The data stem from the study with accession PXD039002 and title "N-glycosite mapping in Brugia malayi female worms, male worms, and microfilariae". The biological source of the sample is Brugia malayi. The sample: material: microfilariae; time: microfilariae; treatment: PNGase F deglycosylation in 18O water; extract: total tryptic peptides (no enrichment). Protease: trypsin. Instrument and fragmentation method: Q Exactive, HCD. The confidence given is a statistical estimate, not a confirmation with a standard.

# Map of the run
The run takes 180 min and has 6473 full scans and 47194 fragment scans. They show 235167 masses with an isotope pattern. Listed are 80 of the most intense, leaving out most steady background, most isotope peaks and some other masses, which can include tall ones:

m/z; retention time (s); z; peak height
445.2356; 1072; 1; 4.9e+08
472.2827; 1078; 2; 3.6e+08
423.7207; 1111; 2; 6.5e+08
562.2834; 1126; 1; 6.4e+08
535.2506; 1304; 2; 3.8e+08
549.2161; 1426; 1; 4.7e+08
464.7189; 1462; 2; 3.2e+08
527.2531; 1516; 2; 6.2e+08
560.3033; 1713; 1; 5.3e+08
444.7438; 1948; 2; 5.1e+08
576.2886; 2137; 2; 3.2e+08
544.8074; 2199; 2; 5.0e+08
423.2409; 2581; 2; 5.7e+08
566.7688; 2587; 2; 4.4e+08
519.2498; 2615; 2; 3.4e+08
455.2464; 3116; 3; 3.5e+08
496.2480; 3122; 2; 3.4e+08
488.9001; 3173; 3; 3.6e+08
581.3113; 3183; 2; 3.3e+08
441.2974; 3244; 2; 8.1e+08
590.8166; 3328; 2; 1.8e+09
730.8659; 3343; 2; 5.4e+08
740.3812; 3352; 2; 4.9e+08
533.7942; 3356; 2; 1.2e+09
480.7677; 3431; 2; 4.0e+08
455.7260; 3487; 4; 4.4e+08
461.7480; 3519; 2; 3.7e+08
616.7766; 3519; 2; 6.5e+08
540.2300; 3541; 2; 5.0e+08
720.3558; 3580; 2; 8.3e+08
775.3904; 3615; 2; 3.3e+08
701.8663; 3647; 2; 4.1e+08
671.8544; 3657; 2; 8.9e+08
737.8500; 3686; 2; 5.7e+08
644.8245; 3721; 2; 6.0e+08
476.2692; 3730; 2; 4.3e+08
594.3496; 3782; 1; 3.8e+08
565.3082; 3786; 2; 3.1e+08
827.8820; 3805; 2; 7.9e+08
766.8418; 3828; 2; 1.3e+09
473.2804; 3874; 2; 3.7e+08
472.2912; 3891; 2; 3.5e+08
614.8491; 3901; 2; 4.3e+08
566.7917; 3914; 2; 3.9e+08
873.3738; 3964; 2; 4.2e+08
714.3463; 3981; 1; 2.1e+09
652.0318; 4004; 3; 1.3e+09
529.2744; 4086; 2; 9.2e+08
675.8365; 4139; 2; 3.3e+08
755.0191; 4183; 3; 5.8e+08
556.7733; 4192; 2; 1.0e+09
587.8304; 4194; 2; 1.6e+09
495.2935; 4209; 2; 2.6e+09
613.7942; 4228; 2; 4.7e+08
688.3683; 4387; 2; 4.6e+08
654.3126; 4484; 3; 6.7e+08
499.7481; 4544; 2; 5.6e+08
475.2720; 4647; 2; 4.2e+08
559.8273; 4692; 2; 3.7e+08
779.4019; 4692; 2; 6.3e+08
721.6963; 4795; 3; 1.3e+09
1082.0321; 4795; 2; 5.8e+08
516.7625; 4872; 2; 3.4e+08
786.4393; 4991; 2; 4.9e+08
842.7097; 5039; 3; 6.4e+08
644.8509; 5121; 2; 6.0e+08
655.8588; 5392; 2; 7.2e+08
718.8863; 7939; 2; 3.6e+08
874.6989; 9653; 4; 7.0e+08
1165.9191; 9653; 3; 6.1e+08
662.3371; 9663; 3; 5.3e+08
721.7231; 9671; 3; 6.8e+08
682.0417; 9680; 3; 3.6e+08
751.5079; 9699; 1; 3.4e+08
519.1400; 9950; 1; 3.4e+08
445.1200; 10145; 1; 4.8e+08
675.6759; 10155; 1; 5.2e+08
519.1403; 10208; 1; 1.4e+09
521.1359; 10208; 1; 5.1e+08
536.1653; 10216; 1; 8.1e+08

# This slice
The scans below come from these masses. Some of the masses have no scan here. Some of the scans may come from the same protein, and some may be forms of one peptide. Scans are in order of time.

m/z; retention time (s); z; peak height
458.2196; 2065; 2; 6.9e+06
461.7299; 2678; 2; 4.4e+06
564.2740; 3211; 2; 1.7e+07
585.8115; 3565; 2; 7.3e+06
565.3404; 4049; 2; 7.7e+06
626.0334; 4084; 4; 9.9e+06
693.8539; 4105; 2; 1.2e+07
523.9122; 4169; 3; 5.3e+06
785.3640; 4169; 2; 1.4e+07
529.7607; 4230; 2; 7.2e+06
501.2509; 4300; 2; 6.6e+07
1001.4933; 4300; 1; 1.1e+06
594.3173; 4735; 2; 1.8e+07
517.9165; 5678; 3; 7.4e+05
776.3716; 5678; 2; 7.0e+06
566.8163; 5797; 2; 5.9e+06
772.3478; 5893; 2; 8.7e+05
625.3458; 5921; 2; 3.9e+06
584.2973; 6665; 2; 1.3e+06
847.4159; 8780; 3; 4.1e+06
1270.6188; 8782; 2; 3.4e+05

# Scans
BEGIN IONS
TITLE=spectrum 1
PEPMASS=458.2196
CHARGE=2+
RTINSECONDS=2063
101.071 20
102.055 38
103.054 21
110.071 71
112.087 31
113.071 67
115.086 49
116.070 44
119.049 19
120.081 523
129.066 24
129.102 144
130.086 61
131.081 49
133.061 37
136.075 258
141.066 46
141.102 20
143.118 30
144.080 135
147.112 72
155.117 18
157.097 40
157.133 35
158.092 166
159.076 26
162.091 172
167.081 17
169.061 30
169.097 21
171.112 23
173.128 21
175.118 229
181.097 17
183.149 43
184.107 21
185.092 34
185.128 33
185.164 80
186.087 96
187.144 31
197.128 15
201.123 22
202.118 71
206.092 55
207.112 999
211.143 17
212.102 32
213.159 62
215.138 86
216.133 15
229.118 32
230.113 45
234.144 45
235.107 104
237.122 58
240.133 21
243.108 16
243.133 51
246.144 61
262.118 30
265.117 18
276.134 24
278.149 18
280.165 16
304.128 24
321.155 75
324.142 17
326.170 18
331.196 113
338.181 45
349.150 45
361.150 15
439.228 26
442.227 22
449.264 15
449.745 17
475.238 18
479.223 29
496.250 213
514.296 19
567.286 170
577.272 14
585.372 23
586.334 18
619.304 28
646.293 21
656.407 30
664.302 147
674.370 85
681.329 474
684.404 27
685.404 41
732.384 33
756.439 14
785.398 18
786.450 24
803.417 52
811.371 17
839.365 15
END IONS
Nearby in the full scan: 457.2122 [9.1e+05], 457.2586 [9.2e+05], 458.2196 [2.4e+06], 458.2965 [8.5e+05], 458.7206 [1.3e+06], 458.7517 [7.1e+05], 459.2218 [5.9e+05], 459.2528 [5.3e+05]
Assignment: SFNAGTYR, probability 99%
Peak annotations: 101.07 (internal-AG-CO), 112.09 (imm. R-NH3), 120.08 (imm. F), 129.07 (internal-AG), 131.08 (internal-GT-CO), 136.08 (imm. Y), 141.07 (internal-GT-H2O), 158.09 (y1-NH3), 159.08 (internal-GT), 175.12 (y1), 186.09 (internal-NA), 207.11 (a2), 212.10 (internal-AGT-H2O), 230.11 (internal-AGT), 235.11 (b2), 237.12 (internal-TY-CO), 243.11 (internal-NAG), 262.12 (internal-FN), 265.12 (internal-TY), 321.16 (a3), 338.18 (y2), 349.15 (b3), 439.23 (y3), 479.22 (y4-NH3), 496.25 (y4), 567.29 (y5), 664.30 (y6-NH3), 681.33 (y6), 811.37 (y7-NH3)

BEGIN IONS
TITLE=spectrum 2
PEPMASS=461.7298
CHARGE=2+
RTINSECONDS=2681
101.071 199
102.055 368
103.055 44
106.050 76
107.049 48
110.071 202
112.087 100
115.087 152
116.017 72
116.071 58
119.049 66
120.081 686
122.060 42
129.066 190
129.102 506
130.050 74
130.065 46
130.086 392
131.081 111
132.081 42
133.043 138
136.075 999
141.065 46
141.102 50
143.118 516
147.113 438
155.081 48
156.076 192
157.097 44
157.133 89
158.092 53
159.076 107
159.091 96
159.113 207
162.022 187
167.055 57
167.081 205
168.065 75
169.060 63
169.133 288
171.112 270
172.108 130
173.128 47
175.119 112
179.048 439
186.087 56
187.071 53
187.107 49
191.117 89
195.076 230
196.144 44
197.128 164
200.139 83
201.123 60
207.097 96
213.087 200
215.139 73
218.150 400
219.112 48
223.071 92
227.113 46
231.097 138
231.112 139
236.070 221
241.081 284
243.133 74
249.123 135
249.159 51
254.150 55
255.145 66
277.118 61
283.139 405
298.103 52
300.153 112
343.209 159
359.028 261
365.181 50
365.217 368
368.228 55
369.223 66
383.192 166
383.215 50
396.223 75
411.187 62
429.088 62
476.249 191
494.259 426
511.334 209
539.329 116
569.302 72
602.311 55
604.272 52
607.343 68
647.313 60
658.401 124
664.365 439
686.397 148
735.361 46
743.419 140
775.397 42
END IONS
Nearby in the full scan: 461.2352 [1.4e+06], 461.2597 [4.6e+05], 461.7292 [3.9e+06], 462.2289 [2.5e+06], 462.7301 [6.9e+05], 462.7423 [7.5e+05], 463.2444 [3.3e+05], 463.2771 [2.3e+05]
Assignment: EEGLEFAK, probability 99%
Peak annotations: 102.06 (a1), 120.08 (imm. F), 129.10 (y1-H2O), 130.09 (y1-NH3), 147.11 (y1), 200.14 (y2-H2O), 201.12 (y2-NH3), 218.15 (y2), 231.10 (a2), 241.08 (b2-H2O), 298.10 (b3-H2O), 300.15 (internal-EGL), 365.22 (y3), 411.19 (b4-H2O), 476.25 (y4-H2O), 494.26 (y4), 607.34 (y5), 664.37 (y6), 775.40 (y7-H2O)

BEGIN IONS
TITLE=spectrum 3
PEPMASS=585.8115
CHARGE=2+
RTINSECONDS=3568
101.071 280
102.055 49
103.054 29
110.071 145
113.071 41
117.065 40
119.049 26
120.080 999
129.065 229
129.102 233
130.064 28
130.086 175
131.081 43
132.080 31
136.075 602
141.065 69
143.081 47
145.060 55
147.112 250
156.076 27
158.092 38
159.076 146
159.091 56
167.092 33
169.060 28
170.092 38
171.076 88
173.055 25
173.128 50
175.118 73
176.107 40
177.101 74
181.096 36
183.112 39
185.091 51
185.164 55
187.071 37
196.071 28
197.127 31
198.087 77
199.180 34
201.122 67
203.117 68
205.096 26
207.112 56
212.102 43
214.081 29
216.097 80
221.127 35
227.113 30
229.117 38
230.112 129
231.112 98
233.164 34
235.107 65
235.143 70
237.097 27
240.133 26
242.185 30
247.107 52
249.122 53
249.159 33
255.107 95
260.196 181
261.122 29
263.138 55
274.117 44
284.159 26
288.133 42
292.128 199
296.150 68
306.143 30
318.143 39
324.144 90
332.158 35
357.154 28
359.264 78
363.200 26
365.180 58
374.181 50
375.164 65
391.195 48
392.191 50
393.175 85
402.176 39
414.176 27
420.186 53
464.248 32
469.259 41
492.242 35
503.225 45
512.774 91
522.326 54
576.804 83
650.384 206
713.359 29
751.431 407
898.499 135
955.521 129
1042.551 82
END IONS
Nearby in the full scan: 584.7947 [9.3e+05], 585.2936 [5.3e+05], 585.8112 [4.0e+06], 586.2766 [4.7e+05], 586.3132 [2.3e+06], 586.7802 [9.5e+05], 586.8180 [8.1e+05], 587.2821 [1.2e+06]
Assignment: GASGFTGAYVLK, probability 99%
Peak annotations: 101.07 (a2), 117.07 (internal-SG-CO), 120.08 (imm. F), 129.07 (b2), 129.10 (y1-H2O), 130.09 (y1-NH3), 131.08 (internal-AS-CO), 136.08 (imm. Y), 141.07 (internal-AS-H2O), 145.06 (internal-SG), 147.11 (y1), 159.08 (internal-AS), 177.10 (internal-GF-CO), 198.09 (b3-H2O), 205.10 (internal-GF), 207.11 (internal-AY-CO), 212.10 (internal-TGA-H2O), 216.10 (b3), 221.13 (internal-FT-CO), 230.11 (internal-TGA), 231.11 (internal-FT-H2O), 235.11 (internal-AY), 235.14 (internal-YV-CO), 242.19 (y2-H2O), 249.12 (internal-FT), 255.11 (b4-H2O), 260.20 (y2), 263.14 (internal-YV), 274.12 (internal-SGF-H2O), 288.13 (internal-GFT-H2O), 292.13 (internal-SGF), 306.14 (internal-GFT), 359.26 (y3), 391.20 (internal-GAYV), 392.19 (a5), 393.18 (internal-SGFT), 402.18 (b5-H2O), 420.19 (b5), 469.26 (y9-H2O^2), 503.23 (b6-H2O), 512.77 (y10-H2O^2), 522.33 (y4), 576.80 (precursor-H2O^2), 650.38 (y6), 751.43 (y7), 898.50 (y8), 955.52 (y9), 1042.55 (y10)

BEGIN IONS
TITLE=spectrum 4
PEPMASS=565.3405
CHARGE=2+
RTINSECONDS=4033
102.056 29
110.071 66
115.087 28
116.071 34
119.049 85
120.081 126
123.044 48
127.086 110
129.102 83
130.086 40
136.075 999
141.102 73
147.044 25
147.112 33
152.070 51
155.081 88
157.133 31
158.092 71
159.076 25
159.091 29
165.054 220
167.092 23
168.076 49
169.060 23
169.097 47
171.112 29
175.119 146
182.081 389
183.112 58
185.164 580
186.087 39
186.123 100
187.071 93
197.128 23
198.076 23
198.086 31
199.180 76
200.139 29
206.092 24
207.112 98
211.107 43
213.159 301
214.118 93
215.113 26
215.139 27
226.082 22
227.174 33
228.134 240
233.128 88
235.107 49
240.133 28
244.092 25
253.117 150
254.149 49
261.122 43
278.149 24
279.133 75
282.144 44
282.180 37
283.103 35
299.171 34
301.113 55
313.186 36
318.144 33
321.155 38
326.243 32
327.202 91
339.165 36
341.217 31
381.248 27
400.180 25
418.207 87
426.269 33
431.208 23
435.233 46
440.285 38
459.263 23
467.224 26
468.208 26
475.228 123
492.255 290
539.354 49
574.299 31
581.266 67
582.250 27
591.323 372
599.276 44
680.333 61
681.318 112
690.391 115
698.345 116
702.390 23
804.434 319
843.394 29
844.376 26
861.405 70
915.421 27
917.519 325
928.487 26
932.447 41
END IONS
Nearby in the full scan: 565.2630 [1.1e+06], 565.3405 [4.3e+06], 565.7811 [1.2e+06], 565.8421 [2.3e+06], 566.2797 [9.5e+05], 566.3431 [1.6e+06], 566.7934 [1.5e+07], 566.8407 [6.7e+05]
Assignment: VIINVVGPYR, probability 99%
Peak annotations: 127.09 (internal-GP-CO), 136.08 (imm. Y), 155.08 (internal-GP), 158.09 (y1-NH3), 175.12 (y1), 185.16 (a2), 186.12 (internal-NV-CO), 199.18 (internal-II-CO), 200.14 (internal-IN-CO), 213.16 (b2), 214.12 (internal-NV), 227.17 (internal-II), 228.13 (internal-IN), 233.13 (internal-PY-CO), 254.15 (internal-VGP), 261.12 (internal-PY), 313.19 (internal-NVV), 318.14 (internal-GPY), 321.16 (y2-NH3), 326.24 (b3), 327.20 (internal-INV), 341.22 (internal-IIN), 418.21 (y3-NH3), 426.27 (internal-INVV), 435.23 (y3), 440.29 (b4), 459.26 (y8^2), 475.23 (y4-NH3), 492.26 (y4), 539.35 (b5), 574.30 (y5-NH3), 591.32 (y5), 690.39 (y6), 804.43 (y7), 917.52 (y8)

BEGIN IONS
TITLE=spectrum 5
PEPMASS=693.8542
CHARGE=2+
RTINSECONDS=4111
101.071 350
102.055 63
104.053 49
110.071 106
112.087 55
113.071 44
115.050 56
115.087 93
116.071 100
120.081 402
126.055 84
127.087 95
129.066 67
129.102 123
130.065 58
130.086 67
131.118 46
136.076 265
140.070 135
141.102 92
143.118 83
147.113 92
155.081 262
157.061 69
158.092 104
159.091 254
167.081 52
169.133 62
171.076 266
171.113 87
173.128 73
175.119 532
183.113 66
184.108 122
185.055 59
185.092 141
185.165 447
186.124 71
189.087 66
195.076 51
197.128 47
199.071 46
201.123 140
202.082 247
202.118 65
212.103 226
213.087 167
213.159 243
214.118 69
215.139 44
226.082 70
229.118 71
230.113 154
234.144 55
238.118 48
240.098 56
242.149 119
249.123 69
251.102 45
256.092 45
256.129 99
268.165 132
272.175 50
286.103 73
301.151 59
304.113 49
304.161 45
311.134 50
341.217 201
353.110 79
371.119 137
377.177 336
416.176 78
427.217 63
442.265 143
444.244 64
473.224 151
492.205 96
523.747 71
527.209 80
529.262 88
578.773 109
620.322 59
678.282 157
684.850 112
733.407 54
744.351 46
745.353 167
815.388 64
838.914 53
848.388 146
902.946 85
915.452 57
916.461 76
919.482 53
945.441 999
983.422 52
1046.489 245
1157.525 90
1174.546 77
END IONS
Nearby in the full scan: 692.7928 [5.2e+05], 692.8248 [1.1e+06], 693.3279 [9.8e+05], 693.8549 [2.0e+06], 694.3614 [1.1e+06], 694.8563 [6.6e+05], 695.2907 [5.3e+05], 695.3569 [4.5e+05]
Assignment: VLQTPGLWDSDR, probability 99%
Peak annotations: 101.07 (imm. Q), 112.09 (imm. R-NH3), 158.09 (y1-NH3), 159.09 (imm. W), 175.12 (y1), 185.17 (a2), 213.16 (b2), 238.12 (internal-TPG-H2O), 256.13 (internal-TPG), 268.17 (internal-PGL), 341.22 (b3), 377.18 (y3), 442.27 (b4), 473.22 (y8^2), 492.21 (y4), 523.75 (y9^2), 578.77 (y10-H2O^2), 678.28 (y5), 684.85 (precursor-H2O^2), 848.39 (y7), 945.44 (y8), 1046.49 (y9), 1157.53 (y10-NH3), 1174.55 (y10)

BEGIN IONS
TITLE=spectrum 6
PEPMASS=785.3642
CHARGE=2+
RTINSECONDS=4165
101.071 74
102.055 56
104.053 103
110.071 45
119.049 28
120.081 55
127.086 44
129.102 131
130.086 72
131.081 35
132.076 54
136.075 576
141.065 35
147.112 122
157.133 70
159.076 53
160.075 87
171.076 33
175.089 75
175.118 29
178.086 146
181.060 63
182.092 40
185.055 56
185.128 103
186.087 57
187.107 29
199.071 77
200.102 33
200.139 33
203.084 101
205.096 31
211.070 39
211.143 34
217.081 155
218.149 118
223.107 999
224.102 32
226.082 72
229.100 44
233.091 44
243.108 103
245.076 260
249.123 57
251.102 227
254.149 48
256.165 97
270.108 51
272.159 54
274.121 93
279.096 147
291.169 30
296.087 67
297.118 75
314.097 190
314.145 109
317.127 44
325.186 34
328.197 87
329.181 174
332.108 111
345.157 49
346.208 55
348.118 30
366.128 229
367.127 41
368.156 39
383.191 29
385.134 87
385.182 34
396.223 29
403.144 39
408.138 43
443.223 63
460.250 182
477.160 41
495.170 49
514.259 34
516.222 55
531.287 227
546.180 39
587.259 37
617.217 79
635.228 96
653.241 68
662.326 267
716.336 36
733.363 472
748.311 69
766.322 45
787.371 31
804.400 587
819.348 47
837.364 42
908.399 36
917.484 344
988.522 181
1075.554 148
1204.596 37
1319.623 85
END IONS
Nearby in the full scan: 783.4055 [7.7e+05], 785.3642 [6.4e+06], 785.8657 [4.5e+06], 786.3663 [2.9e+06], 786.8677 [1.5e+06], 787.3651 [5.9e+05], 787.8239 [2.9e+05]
Assignment: SYDESALAAMANQAK, probability 99%
Peak annotations: 101.07 (imm. Q), 102.06 (imm. E), 104.05 (imm. M), 129.10 (y1-H2O), 130.09 (y1-NH3), 131.08 (internal-SA-CO), 136.08 (imm. Y), 141.07 (internal-SA-H2O), 147.11 (y1), 157.13 (internal-AL-CO), 159.08 (internal-SA), 175.09 (internal-AM-CO), 185.13 (internal-AL), 186.09 (internal-AN), 199.07 (internal-ES-H2O), 200.10 (internal-QA), 200.14 (y2-H2O), 203.08 (internal-AM), 217.08 (internal-ES), 218.15 (y2), 223.11 (a2), 233.09 (b2-H2O), 243.11 (internal-NQ), 245.08 (internal-DE), 251.10 (b2), 254.15 (internal-SAL-H2O), 256.17 (internal-ALA), 272.16 (internal-SAL), 274.12 (internal-AAM), 279.10 (internal-YD), 314.10 (internal-DES-H2O), 314.15 (internal-ANQ), 317.13 (internal-MAN), 328.20 (y3-H2O), 329.18 (y3-NH3), 332.11 (internal-DES), 345.16 (internal-AAMA), 346.21 (y3), 348.12 (b3-H2O), 366.13 (b3), 385.18 (internal-ANQA), 403.14 (internal-DESA), 408.14 (internal-YDE), 443.22 (y4-NH3), 460.25 (y4), 477.16 (b4-H2O), 495.17 (b4), 514.26 (y5-NH3), 531.29 (y5), 635.23 (b6-H2O), 653.24 (b6), 662.33 (y6), 716.34 (y7-NH3), 733.36 (y7), 748.31 (b7-H2O), 766.32 (b7), 787.37 (y8-NH3), 804.40 (y8), 819.35 (b8-H2O), 837.36 (b8), 908.40 (b9), 917.48 (y9), 988.52 (y10), 1075.55 (y11), 1204.60 (y12), 1319.62 (y13)

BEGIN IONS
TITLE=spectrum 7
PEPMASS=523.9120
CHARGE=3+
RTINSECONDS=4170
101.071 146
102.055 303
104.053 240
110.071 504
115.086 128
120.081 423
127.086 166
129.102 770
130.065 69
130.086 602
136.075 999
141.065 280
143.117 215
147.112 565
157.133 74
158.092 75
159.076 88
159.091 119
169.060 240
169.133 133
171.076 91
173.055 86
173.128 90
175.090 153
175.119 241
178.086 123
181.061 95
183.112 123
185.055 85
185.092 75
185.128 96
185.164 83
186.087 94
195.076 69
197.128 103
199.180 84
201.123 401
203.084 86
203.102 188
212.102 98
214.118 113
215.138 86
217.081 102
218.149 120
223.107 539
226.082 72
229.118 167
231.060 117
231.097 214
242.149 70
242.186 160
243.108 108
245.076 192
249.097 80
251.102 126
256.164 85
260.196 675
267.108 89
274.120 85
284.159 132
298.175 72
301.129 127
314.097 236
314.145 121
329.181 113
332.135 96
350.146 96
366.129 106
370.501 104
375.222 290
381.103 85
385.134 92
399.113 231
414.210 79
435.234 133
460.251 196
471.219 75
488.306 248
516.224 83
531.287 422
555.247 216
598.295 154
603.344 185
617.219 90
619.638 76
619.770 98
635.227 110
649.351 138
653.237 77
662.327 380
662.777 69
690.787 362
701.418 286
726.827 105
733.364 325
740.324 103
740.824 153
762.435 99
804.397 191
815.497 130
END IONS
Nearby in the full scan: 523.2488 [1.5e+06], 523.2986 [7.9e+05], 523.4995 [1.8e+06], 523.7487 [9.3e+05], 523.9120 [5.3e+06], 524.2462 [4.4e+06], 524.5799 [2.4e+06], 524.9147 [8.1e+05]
Same neutral mass as scan 6, at another charge and at about the same time. Recurring here: that scan's b6, y1, y2, y4, y5, y6, y7 and y8.
Assignment: SYDESALAAMANQAK, probability 99%
Peak annotations: 101.07 (imm. Q), 102.06 (imm. E), 104.05 (imm. M), 129.10 (y1-H2O), 130.09 (y1-NH3), 136.08 (imm. Y), 147.11 (y1), 201.12 (y2-NH3), 218.15 (y2), 223.11 (a2), 251.10 (b2), 256.16 (internal-ALA), 274.12 (internal-AAM), 314.15 (internal-ANQ), 329.18 (y3-NH3), 366.13 (b3), 460.25 (y4), 531.29 (y5), 635.23 (b6-H2O), 653.24 (b6), 662.33 (y6), 733.36 (y7), 804.40 (y8)

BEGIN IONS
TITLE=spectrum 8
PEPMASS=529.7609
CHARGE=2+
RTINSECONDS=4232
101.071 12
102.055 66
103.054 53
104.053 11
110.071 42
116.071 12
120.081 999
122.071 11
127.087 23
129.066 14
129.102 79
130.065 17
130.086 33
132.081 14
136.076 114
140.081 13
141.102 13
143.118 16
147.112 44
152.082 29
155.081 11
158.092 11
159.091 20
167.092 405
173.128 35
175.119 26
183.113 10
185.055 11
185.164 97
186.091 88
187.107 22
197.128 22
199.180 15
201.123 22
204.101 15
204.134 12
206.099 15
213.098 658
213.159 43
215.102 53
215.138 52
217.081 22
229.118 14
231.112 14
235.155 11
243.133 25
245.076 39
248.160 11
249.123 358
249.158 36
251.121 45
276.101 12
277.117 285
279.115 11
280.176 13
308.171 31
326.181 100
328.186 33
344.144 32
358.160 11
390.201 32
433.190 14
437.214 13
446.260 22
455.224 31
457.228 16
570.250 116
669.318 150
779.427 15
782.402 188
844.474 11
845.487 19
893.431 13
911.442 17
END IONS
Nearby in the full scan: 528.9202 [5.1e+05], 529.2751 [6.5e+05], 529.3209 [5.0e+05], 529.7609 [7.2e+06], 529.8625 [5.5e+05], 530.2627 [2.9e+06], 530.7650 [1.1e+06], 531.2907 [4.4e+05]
Assignment: FEIVDELH[+57.0215], probability 90%
Peak annotations: 102.06 (imm. E), 110.07 (imm. H), 120.08 (imm. F), 185.16 (internal-IV-CO), 187.11 (internal-VD-CO), 213.10 (y1), 213.16 (internal-IV), 215.10 (internal-VD), 215.14 (internal-EI-CO), 217.08 (internal-DE-CO), 243.13 (internal-EI), 245.08 (internal-DE), 249.12 (a2), 277.12 (b2), 308.17 (y2-H2O), 326.18 (y2), 328.19 (internal-IVD), 344.14 (internal-VDE), 358.16 (internal-DEL), 390.20 (b3), 437.21 (y3-H2O), 455.22 (y3), 457.23 (internal-EIVD), 570.25 (y4), 669.32 (y5), 782.40 (y6), 893.43 (y7-H2O), 911.44 (y7)

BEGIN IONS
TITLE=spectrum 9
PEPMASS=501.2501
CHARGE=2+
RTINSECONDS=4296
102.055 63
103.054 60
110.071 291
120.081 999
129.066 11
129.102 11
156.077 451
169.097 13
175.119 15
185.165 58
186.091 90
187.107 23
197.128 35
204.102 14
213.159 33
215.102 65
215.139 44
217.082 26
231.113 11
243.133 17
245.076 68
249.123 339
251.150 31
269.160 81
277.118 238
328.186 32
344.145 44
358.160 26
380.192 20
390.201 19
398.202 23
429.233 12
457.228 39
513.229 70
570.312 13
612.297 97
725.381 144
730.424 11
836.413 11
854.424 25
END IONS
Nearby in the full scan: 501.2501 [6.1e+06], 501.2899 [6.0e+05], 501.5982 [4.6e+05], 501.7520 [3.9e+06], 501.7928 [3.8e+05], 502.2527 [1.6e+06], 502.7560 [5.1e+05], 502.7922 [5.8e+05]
Relative to scan 8, this peptide measures about 57.02 Da lighter. Recurring here: scan 8's b2 and b3. Moved by the same mass: that scan's y1 to 156.08, y2 to 269.16, y3 to 398.20, y4 to 513.23, y5 to 612.30.
Assignment: FEIVDELH, probability 99%
Peak annotations: 102.06 (imm. E), 110.07 (imm. H), 120.08 (imm. F), 156.08 (y1), 185.17 (internal-IV-CO), 187.11 (internal-VD-CO), 213.16 (internal-IV), 215.10 (internal-VD), 215.14 (internal-EI-CO), 217.08 (internal-DE-CO), 243.13 (internal-EI), 245.08 (internal-DE), 249.12 (a2), 251.15 (y2-H2O), 269.16 (y2), 277.12 (b2), 328.19 (internal-IVD), 344.15 (internal-VDE), 358.16 (internal-DEL), 380.19 (y3-H2O), 390.20 (b3), 398.20 (y3), 457.23 (internal-EIVD), 513.23 (y4), 612.30 (y5), 725.38 (y6), 836.41 (y7-H2O), 854.42 (y7)

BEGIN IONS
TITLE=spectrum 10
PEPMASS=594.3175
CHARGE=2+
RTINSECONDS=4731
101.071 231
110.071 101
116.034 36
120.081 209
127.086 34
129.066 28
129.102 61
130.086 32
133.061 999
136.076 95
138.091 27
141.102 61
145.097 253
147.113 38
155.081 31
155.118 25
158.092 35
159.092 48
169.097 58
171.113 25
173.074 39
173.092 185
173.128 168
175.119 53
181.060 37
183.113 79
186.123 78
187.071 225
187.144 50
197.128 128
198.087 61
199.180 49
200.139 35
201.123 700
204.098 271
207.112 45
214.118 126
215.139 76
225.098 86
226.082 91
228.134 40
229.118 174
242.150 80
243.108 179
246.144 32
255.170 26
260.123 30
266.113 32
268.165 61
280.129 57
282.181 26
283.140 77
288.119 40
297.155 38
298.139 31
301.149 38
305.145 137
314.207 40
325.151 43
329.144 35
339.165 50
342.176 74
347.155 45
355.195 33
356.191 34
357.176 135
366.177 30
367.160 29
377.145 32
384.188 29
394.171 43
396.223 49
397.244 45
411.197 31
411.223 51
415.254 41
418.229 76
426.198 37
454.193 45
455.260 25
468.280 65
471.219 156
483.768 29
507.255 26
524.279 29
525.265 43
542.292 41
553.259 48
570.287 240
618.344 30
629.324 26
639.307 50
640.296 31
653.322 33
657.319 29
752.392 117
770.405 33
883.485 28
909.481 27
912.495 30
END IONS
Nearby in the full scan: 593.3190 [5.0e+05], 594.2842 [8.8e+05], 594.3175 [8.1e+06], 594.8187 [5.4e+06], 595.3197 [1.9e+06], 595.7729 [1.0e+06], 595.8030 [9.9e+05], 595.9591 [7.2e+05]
Assignment: DLQNVSIITAN, probability 99%
Peak annotations: 101.07 (imm. Q), 116.03 (y1-NH3), 133.06 (y1), 145.10 (internal-TA-CO), 155.08 (internal-TA-H2O), 173.09 (internal-TA), 186.12 (internal-NV-CO), 187.07 (y2-NH3), 187.14 (internal-IT-CO), 197.13 (internal-IT-H2O), 201.12 (a2), 204.10 (y2), 214.12 (internal-NV), 215.14 (internal-IT), 229.12 (b2), 242.15 (internal-LQ), 243.11 (internal-QN), 283.14 (internal-NVS-H2O), 288.12 (y3-NH3), 301.15 (internal-NVS), 305.15 (y3), 314.21 (internal-SII), 339.17 (b3-H2O), 342.18 (internal-QNV), 356.19 (internal-LQN), 357.18 (b3), 415.25 (internal-SIIT), 418.23 (y4), 454.19 (b4-NH3), 455.26 (internal-LQNV), 471.22 (b4), 542.29 (a5), 553.26 (b5-NH3), 570.29 (b5), 618.34 (y6), 629.32 (a6), 639.31 (b6-H2O), 640.30 (b6-NH3), 657.32 (b6), 752.39 (b7-H2O), 770.41 (b7), 883.49 (b8)

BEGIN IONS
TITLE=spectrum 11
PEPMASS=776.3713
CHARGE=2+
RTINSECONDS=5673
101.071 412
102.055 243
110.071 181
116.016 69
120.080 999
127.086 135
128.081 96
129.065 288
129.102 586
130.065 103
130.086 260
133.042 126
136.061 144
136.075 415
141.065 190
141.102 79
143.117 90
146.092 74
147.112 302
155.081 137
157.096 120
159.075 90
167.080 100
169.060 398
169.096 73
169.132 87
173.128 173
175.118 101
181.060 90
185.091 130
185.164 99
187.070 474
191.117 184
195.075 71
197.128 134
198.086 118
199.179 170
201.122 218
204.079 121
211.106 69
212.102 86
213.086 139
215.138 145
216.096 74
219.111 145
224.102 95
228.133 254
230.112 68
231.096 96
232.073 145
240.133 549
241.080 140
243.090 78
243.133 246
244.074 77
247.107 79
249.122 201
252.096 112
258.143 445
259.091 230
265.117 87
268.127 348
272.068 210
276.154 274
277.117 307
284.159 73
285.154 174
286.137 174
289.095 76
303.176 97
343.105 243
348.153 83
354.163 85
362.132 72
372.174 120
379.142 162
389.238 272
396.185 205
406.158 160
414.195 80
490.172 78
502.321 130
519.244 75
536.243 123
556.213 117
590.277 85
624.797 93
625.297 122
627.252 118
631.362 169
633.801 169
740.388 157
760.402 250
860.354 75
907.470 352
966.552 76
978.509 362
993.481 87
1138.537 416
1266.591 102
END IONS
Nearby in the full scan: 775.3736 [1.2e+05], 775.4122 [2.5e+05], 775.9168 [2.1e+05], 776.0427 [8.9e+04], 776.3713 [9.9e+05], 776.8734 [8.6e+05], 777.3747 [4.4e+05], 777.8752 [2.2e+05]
Assignment: EGVQC[+57.0215]AFEELIEK, probability 99%
Peak annotations: 101.07 (imm. Q), 102.06 (a1), 120.08 (imm. F), 129.10 (y1-H2O), 130.09 (y1-NH3), 133.04 (imm. C(cam)), 147.11 (y1), 159.08 (a2), 169.06 (b2-H2O), 187.07 (b2), 258.14 (a3), 268.13 (b3-H2O), 276.15 (y2), 285.15 (internal-GVQ), 286.14 (b3), 348.15 (internal-AFE), 354.16 (internal-EEL-H2O), 372.17 (internal-EEL), 379.14 (internal-C[+57.0215]AF), 389.24 (y3), 396.19 (b4-H2O), 406.16 (internal-FEE), 414.20 (b4), 502.32 (y4), 519.24 (internal-FEEL), 556.21 (b5-H2O), 624.80 (y10-H2O^2), 625.30 (y10-H2O^2+i), 627.25 (b6-H2O), 631.36 (y5), 633.80 (y10^2), 760.40 (y6), 907.47 (y7), 978.51 (y8), 1138.54 (y9), 1266.59 (y10)

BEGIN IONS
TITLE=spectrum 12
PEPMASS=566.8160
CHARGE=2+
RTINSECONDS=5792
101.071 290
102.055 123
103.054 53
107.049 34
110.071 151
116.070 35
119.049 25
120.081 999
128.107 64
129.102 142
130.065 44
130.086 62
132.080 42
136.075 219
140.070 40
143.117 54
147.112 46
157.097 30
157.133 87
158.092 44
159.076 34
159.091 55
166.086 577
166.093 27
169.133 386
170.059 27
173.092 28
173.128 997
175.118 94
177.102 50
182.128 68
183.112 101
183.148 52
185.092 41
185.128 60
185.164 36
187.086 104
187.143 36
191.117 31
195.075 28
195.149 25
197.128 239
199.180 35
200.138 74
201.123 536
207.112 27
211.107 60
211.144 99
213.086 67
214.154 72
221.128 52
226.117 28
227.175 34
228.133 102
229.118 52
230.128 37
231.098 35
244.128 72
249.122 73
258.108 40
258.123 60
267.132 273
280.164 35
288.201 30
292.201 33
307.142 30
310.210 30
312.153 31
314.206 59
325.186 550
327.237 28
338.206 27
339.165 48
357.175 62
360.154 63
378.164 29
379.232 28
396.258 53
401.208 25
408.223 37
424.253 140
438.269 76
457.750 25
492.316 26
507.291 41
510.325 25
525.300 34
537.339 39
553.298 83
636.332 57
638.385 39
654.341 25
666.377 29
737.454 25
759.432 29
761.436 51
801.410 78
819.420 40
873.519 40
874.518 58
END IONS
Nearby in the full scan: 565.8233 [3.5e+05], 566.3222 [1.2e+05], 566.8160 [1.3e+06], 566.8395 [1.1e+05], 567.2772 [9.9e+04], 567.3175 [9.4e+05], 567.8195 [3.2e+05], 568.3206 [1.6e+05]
Assignment: TVLPVQVETF, probability 99%
Peak annotations: 101.07 (imm. Q), 102.06 (imm. E), 120.08 (imm. F), 166.09 (y1), 169.13 (internal-PV-CO), 173.13 (a2), 183.11 (b2-H2O), 183.15 (internal-LP-CO), 197.13 (internal-PV), 200.14 (internal-VQ-CO), 201.12 (b2), 211.11 (internal-VE-H2O), 211.14 (internal-LP), 213.09 (internal-ET-H2O), 228.13 (internal-VQ), 229.12 (internal-VE), 231.10 (internal-ET), 249.12 (y2-H2O), 267.13 (y2), 310.21 (internal-VLP), 314.21 (b3), 325.19 (internal-PVQ), 339.17 (internal-QVE-H2O), 357.18 (internal-QVE), 378.16 (y3-H2O), 424.25 (internal-PVQV), 438.27 (internal-LPVQ), 492.32 (b5-H2O), 510.33 (b5), 553.30 (internal-PVQVE), 638.39 (b6), 654.34 (internal-PVQVET), 737.45 (b7), 801.41 (y7-H2O), 819.42 (y7)

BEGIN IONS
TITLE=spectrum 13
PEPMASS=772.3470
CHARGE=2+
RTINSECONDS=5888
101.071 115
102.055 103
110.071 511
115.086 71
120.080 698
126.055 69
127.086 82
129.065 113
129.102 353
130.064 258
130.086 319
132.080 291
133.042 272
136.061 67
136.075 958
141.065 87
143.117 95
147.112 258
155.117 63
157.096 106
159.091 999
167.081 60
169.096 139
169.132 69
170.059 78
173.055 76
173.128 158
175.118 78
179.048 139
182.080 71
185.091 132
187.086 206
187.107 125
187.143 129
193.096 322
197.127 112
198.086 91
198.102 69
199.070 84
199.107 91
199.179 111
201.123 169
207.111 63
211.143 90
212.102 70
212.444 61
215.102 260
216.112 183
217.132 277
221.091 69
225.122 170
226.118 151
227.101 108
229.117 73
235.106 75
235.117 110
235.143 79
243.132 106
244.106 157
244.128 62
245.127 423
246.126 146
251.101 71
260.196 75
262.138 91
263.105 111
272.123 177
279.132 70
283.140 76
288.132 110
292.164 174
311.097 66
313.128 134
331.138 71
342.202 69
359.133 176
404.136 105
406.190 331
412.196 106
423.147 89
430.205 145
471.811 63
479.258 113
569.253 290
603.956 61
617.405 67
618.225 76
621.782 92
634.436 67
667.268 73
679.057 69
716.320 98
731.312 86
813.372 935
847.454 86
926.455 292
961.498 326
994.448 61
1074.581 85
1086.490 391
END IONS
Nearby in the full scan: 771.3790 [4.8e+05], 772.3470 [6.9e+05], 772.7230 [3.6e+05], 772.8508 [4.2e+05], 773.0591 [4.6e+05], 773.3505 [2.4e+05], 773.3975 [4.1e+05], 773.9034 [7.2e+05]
Assignment: VDGWC[+57.0215]LPFYGSDK, probability 99%
Peak annotations: 120.08 (imm. F), 129.10 (y1-H2O), 130.09 (y1-NH3), 133.04 (imm. C(cam)), 136.08 (imm. Y), 147.11 (y1), 159.09 (imm. W), 187.11 (a2), 215.10 (b2), 244.13 (a3), 262.14 (y2), 272.12 (b3), 359.13 (internal-DGW), 404.14 (internal-GWC[+57.0215]), 406.19 (y4), 423.15 (internal-YGSD), 569.25 (y5), 618.23 (b5), 667.27 (internal-PFYGSD), 716.32 (y6), 731.31 (b6), 813.37 (y7), 926.46 (y8), 1086.49 (y9)

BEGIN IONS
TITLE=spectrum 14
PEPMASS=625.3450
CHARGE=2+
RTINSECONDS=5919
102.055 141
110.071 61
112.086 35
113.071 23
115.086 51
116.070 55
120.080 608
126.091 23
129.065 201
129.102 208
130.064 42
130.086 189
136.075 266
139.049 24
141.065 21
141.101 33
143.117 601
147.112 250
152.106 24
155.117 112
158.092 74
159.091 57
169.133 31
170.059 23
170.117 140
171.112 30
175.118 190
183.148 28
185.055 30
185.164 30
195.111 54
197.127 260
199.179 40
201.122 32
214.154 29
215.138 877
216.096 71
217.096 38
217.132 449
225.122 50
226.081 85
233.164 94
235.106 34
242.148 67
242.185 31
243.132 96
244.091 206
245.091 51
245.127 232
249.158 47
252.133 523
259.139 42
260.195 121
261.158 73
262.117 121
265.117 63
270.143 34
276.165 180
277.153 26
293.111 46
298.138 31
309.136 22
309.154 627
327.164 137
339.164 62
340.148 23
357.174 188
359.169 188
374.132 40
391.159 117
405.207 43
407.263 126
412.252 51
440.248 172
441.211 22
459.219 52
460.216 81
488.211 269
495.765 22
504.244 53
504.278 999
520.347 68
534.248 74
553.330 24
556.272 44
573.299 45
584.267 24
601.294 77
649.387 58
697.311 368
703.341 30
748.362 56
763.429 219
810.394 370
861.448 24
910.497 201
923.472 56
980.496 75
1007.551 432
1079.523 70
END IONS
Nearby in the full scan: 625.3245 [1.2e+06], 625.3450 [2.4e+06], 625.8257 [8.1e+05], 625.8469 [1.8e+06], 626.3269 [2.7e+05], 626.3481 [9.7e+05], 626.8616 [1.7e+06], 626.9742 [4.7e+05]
Assignment: EIPFNEIFLK, probability 99%
Peak annotations: 102.06 (a1), 120.08 (imm. F), 129.10 (y1-H2O), 130.09 (y1-NH3), 147.11 (y1), 215.14 (a2), 225.12 (b2-H2O), 242.19 (y2-H2O), 243.13 (b2), 260.20 (y2), 339.16 (internal-NEI-H2O), 357.17 (internal-NEI), 359.17 (internal-PFN), 391.16 (internal-FNE), 407.26 (y3), 488.21 (internal-PFNE), 495.77 (y8-NH3^2), 504.24 (internal-FNEI), 504.28 (y8^2), 520.35 (y4), 573.30 (a5), 584.27 (b5-NH3), 601.29 (b5), 649.39 (y5), 748.36 (internal-PFNEIF), 763.43 (y6), 910.50 (y7), 1007.55 (y8)

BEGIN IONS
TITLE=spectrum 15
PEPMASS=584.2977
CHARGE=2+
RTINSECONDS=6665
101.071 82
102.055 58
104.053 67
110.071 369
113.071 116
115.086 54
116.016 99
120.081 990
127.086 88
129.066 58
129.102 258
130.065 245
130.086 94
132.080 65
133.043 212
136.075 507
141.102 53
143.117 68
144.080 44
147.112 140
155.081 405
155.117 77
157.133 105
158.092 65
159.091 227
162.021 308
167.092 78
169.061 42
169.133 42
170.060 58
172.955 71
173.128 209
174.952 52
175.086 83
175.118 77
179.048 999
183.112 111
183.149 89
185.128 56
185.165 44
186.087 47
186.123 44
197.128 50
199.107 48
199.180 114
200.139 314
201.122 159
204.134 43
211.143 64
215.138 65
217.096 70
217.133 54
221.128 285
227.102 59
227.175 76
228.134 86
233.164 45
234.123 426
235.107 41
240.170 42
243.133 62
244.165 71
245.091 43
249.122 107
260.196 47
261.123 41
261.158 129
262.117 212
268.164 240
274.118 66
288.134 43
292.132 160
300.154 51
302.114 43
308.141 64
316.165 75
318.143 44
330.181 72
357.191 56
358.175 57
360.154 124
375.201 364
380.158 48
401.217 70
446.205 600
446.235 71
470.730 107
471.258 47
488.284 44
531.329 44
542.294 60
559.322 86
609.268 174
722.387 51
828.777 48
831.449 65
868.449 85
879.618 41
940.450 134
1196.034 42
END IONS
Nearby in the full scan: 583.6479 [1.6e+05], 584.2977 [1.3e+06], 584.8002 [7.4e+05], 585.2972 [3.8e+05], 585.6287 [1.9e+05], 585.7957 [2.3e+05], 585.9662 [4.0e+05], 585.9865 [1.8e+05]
Assignment: NFLLAYPGLC[+57.0215], probability 99%
Peak annotations: 120.08 (imm. F), 133.04 (imm. C(cam)), 136.08 (imm. Y), 179.05 (y1), 234.12 (a2), 245.09 (b2-NH3), 262.12 (b2), 268.16 (internal-PGL), 292.13 (y2), 318.14 (internal-YPG), 357.19 (b3-H2O), 358.18 (b3-NH3), 375.20 (b3), 446.21 (y4), 471.26 (b4-NH3), 488.28 (b4), 531.33 (a5), 542.29 (b5-NH3), 559.32 (b5), 609.27 (y5), 722.39 (b6)

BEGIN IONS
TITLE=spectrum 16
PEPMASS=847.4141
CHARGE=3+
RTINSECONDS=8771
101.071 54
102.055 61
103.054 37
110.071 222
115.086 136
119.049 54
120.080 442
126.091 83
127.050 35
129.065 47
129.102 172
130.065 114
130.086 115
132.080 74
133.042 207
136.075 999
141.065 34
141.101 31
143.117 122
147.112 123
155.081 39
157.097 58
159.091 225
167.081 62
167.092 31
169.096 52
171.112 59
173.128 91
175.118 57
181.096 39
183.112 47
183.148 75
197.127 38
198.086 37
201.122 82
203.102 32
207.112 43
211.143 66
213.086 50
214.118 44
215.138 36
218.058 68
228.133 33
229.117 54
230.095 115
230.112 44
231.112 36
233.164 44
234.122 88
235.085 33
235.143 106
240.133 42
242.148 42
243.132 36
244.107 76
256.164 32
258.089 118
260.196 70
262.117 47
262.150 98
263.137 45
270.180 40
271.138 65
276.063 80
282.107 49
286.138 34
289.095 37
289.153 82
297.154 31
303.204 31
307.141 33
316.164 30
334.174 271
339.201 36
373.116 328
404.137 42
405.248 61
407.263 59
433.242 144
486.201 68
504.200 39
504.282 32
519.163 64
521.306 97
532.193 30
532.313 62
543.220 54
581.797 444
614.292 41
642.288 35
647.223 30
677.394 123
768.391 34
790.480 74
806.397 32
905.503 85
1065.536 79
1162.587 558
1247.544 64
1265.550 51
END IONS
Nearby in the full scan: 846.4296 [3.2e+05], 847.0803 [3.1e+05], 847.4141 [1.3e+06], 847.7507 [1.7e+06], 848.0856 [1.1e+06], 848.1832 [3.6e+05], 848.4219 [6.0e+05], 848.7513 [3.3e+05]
Assignment: GLYVVGAC[+57.0215]GWDSIPC[+57.0215]DLGVNFLK, probability 99%
Peak annotations: 101.07 (internal-GA-CO), 120.08 (imm. F), 129.07 (internal-GA), 129.10 (y1-H2O), 130.09 (y1-NH3), 133.04 (imm. C(cam)), 136.08 (imm. Y), 143.12 (a2), 147.11 (y1), 157.10 (internal-VG), 159.09 (imm. W), 171.11 (b2), 173.13 (internal-SI-CO), 183.11 (internal-SI-H2O), 183.15 (internal-IP-CO), 201.12 (internal-SI), 211.14 (internal-IP), 214.12 (internal-VN), 218.06 (internal-C[+57.0215]G), 228.13 (internal-VGA), 229.12 (internal-DL), 230.10 (internal-PC[+57.0215]-CO), 234.12 (internal-NF-CO), 235.14 (internal-YV-CO), 244.11 (internal-GW), 256.16 (internal-VVG), 258.09 (internal-PC[+57.0215]), 260.20 (y2), 262.12 (internal-NF), 263.14 (internal-YV), 270.18 (internal-LGV), 271.14 (internal-GVN), 276.06 (internal-C[+57.0215]D), 286.14 (internal-DLG), 289.10 (internal-GAC[+57.0215]), 316.16 (b3-H2O), 334.17 (b3), 339.20 (y6^2), 373.12 (internal-PC[+57.0215]D), 404.14 (internal-C[+57.0215]GW), 405.25 (a4), 407.26 (y3), 433.24 (b4), 486.20 (internal-IPC[+57.0215]D), 504.28 (y4-NH3), 519.16 (internal-C[+57.0215]GWD), 521.31 (y4), 532.31 (b5), 543.22 (internal-PC[+57.0215]DLG), 581.80 (y10^2), 642.29 (internal-PC[+57.0215]DLGV), 677.39 (y6), 790.48 (y7), 905.50 (y8), 1065.54 (y9), 1162.59 (y10), 1247.54 (b12-H2O), 1265.55 (b12)

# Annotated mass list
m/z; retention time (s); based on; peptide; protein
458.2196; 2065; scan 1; SFNAGTYR; Sacchrp_dh_NADP domain-containing protein (A0A5S6PE85)
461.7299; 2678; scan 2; EEGLEFAK; Bma-rab-18
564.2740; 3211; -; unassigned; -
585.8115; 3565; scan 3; GASGFTGAYVLK; Sacchrp_dh_NADP domain-containing protein (A0A5S6PE85)
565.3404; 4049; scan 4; VIINVVGPYR; Sacchrp_dh_NADP domain-containing protein (A0A5S6PE85)
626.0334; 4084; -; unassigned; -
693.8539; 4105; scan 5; VLQTPGLWDSDR; Bma-rab-18
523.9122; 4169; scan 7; SYDESALAAMANQAK; Sacchrp_dh_NADP domain-containing protein (A0A5S6PE85)
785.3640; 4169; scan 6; SYDESALAAMANQAK; Sacchrp_dh_NADP domain-containing protein (A0A5S6PE85)
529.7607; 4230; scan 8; FEIVDELH[+57.0215]; Sacchrp_dh_NADP domain-containing protein (A0A5S6PE85)
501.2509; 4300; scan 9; FEIVDELH; Sacchrp_dh_NADP domain-containing protein (A0A5S6PE85)
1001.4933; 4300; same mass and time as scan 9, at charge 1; FEIVDELH; Sacchrp_dh_NADP domain-containing protein (A0A5S6PE85)
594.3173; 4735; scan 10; DLQNVSIITAN; Sacchrp_dh_NADP domain-containing protein (A0A5S6PE85)
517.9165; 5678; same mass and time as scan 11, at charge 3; EGVQC[+57.0215]AFEELIEK; Bma-rab-18
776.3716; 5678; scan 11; EGVQC[+57.0215]AFEELIEK; Bma-rab-18
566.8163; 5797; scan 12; TVLPVQVETF; Sacchrp_dh_NADP domain-containing protein (A0A5S6PE85)
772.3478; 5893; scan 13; VDGWC[+57.0215]LPFYGSDK; Sacchrp_dh_NADP domain-containing protein (A0A5S6PE85)
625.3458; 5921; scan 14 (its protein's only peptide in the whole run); EIPFNEIFLK; Bma-fecl-1 (rests on one peptide)
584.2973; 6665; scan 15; NFLLAYPGLC[+57.0215]; Sacchrp_dh_NADP domain-containing protein (A0A5S6PE85)
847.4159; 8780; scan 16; GLYVVGAC[+57.0215]GWDSIPC[+57.0215]DLGVNFLK; Sacchrp_dh_NADP domain-containing protein (A0A5S6PE85)
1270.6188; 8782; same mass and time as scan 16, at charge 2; GLYVVGAC[+57.0215]GWDSIPC[+57.0215]DLGVNFLK; Sacchrp_dh_NADP domain-containing protein (A0A5S6PE85)

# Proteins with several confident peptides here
- Scans 1, 3, 4, 6, 7, 8, 9, 10, 12, 13, 15 and 16: 10 peptides of Sacchrp_dh_NADP domain-containing protein (A0A5S6PE85). These scans cover residues 10-21, 58-93, 135-157, 181-188, 233-245, 260-269, 299-308 and 414-421 of its 421 residues.
- Scans 2, 5 and 11: 3 peptides of small monomeric GTPase (Bma-rab-18, A0A1I9G785). These scans cover residues 136-143 and 158-182 of its 200 residues.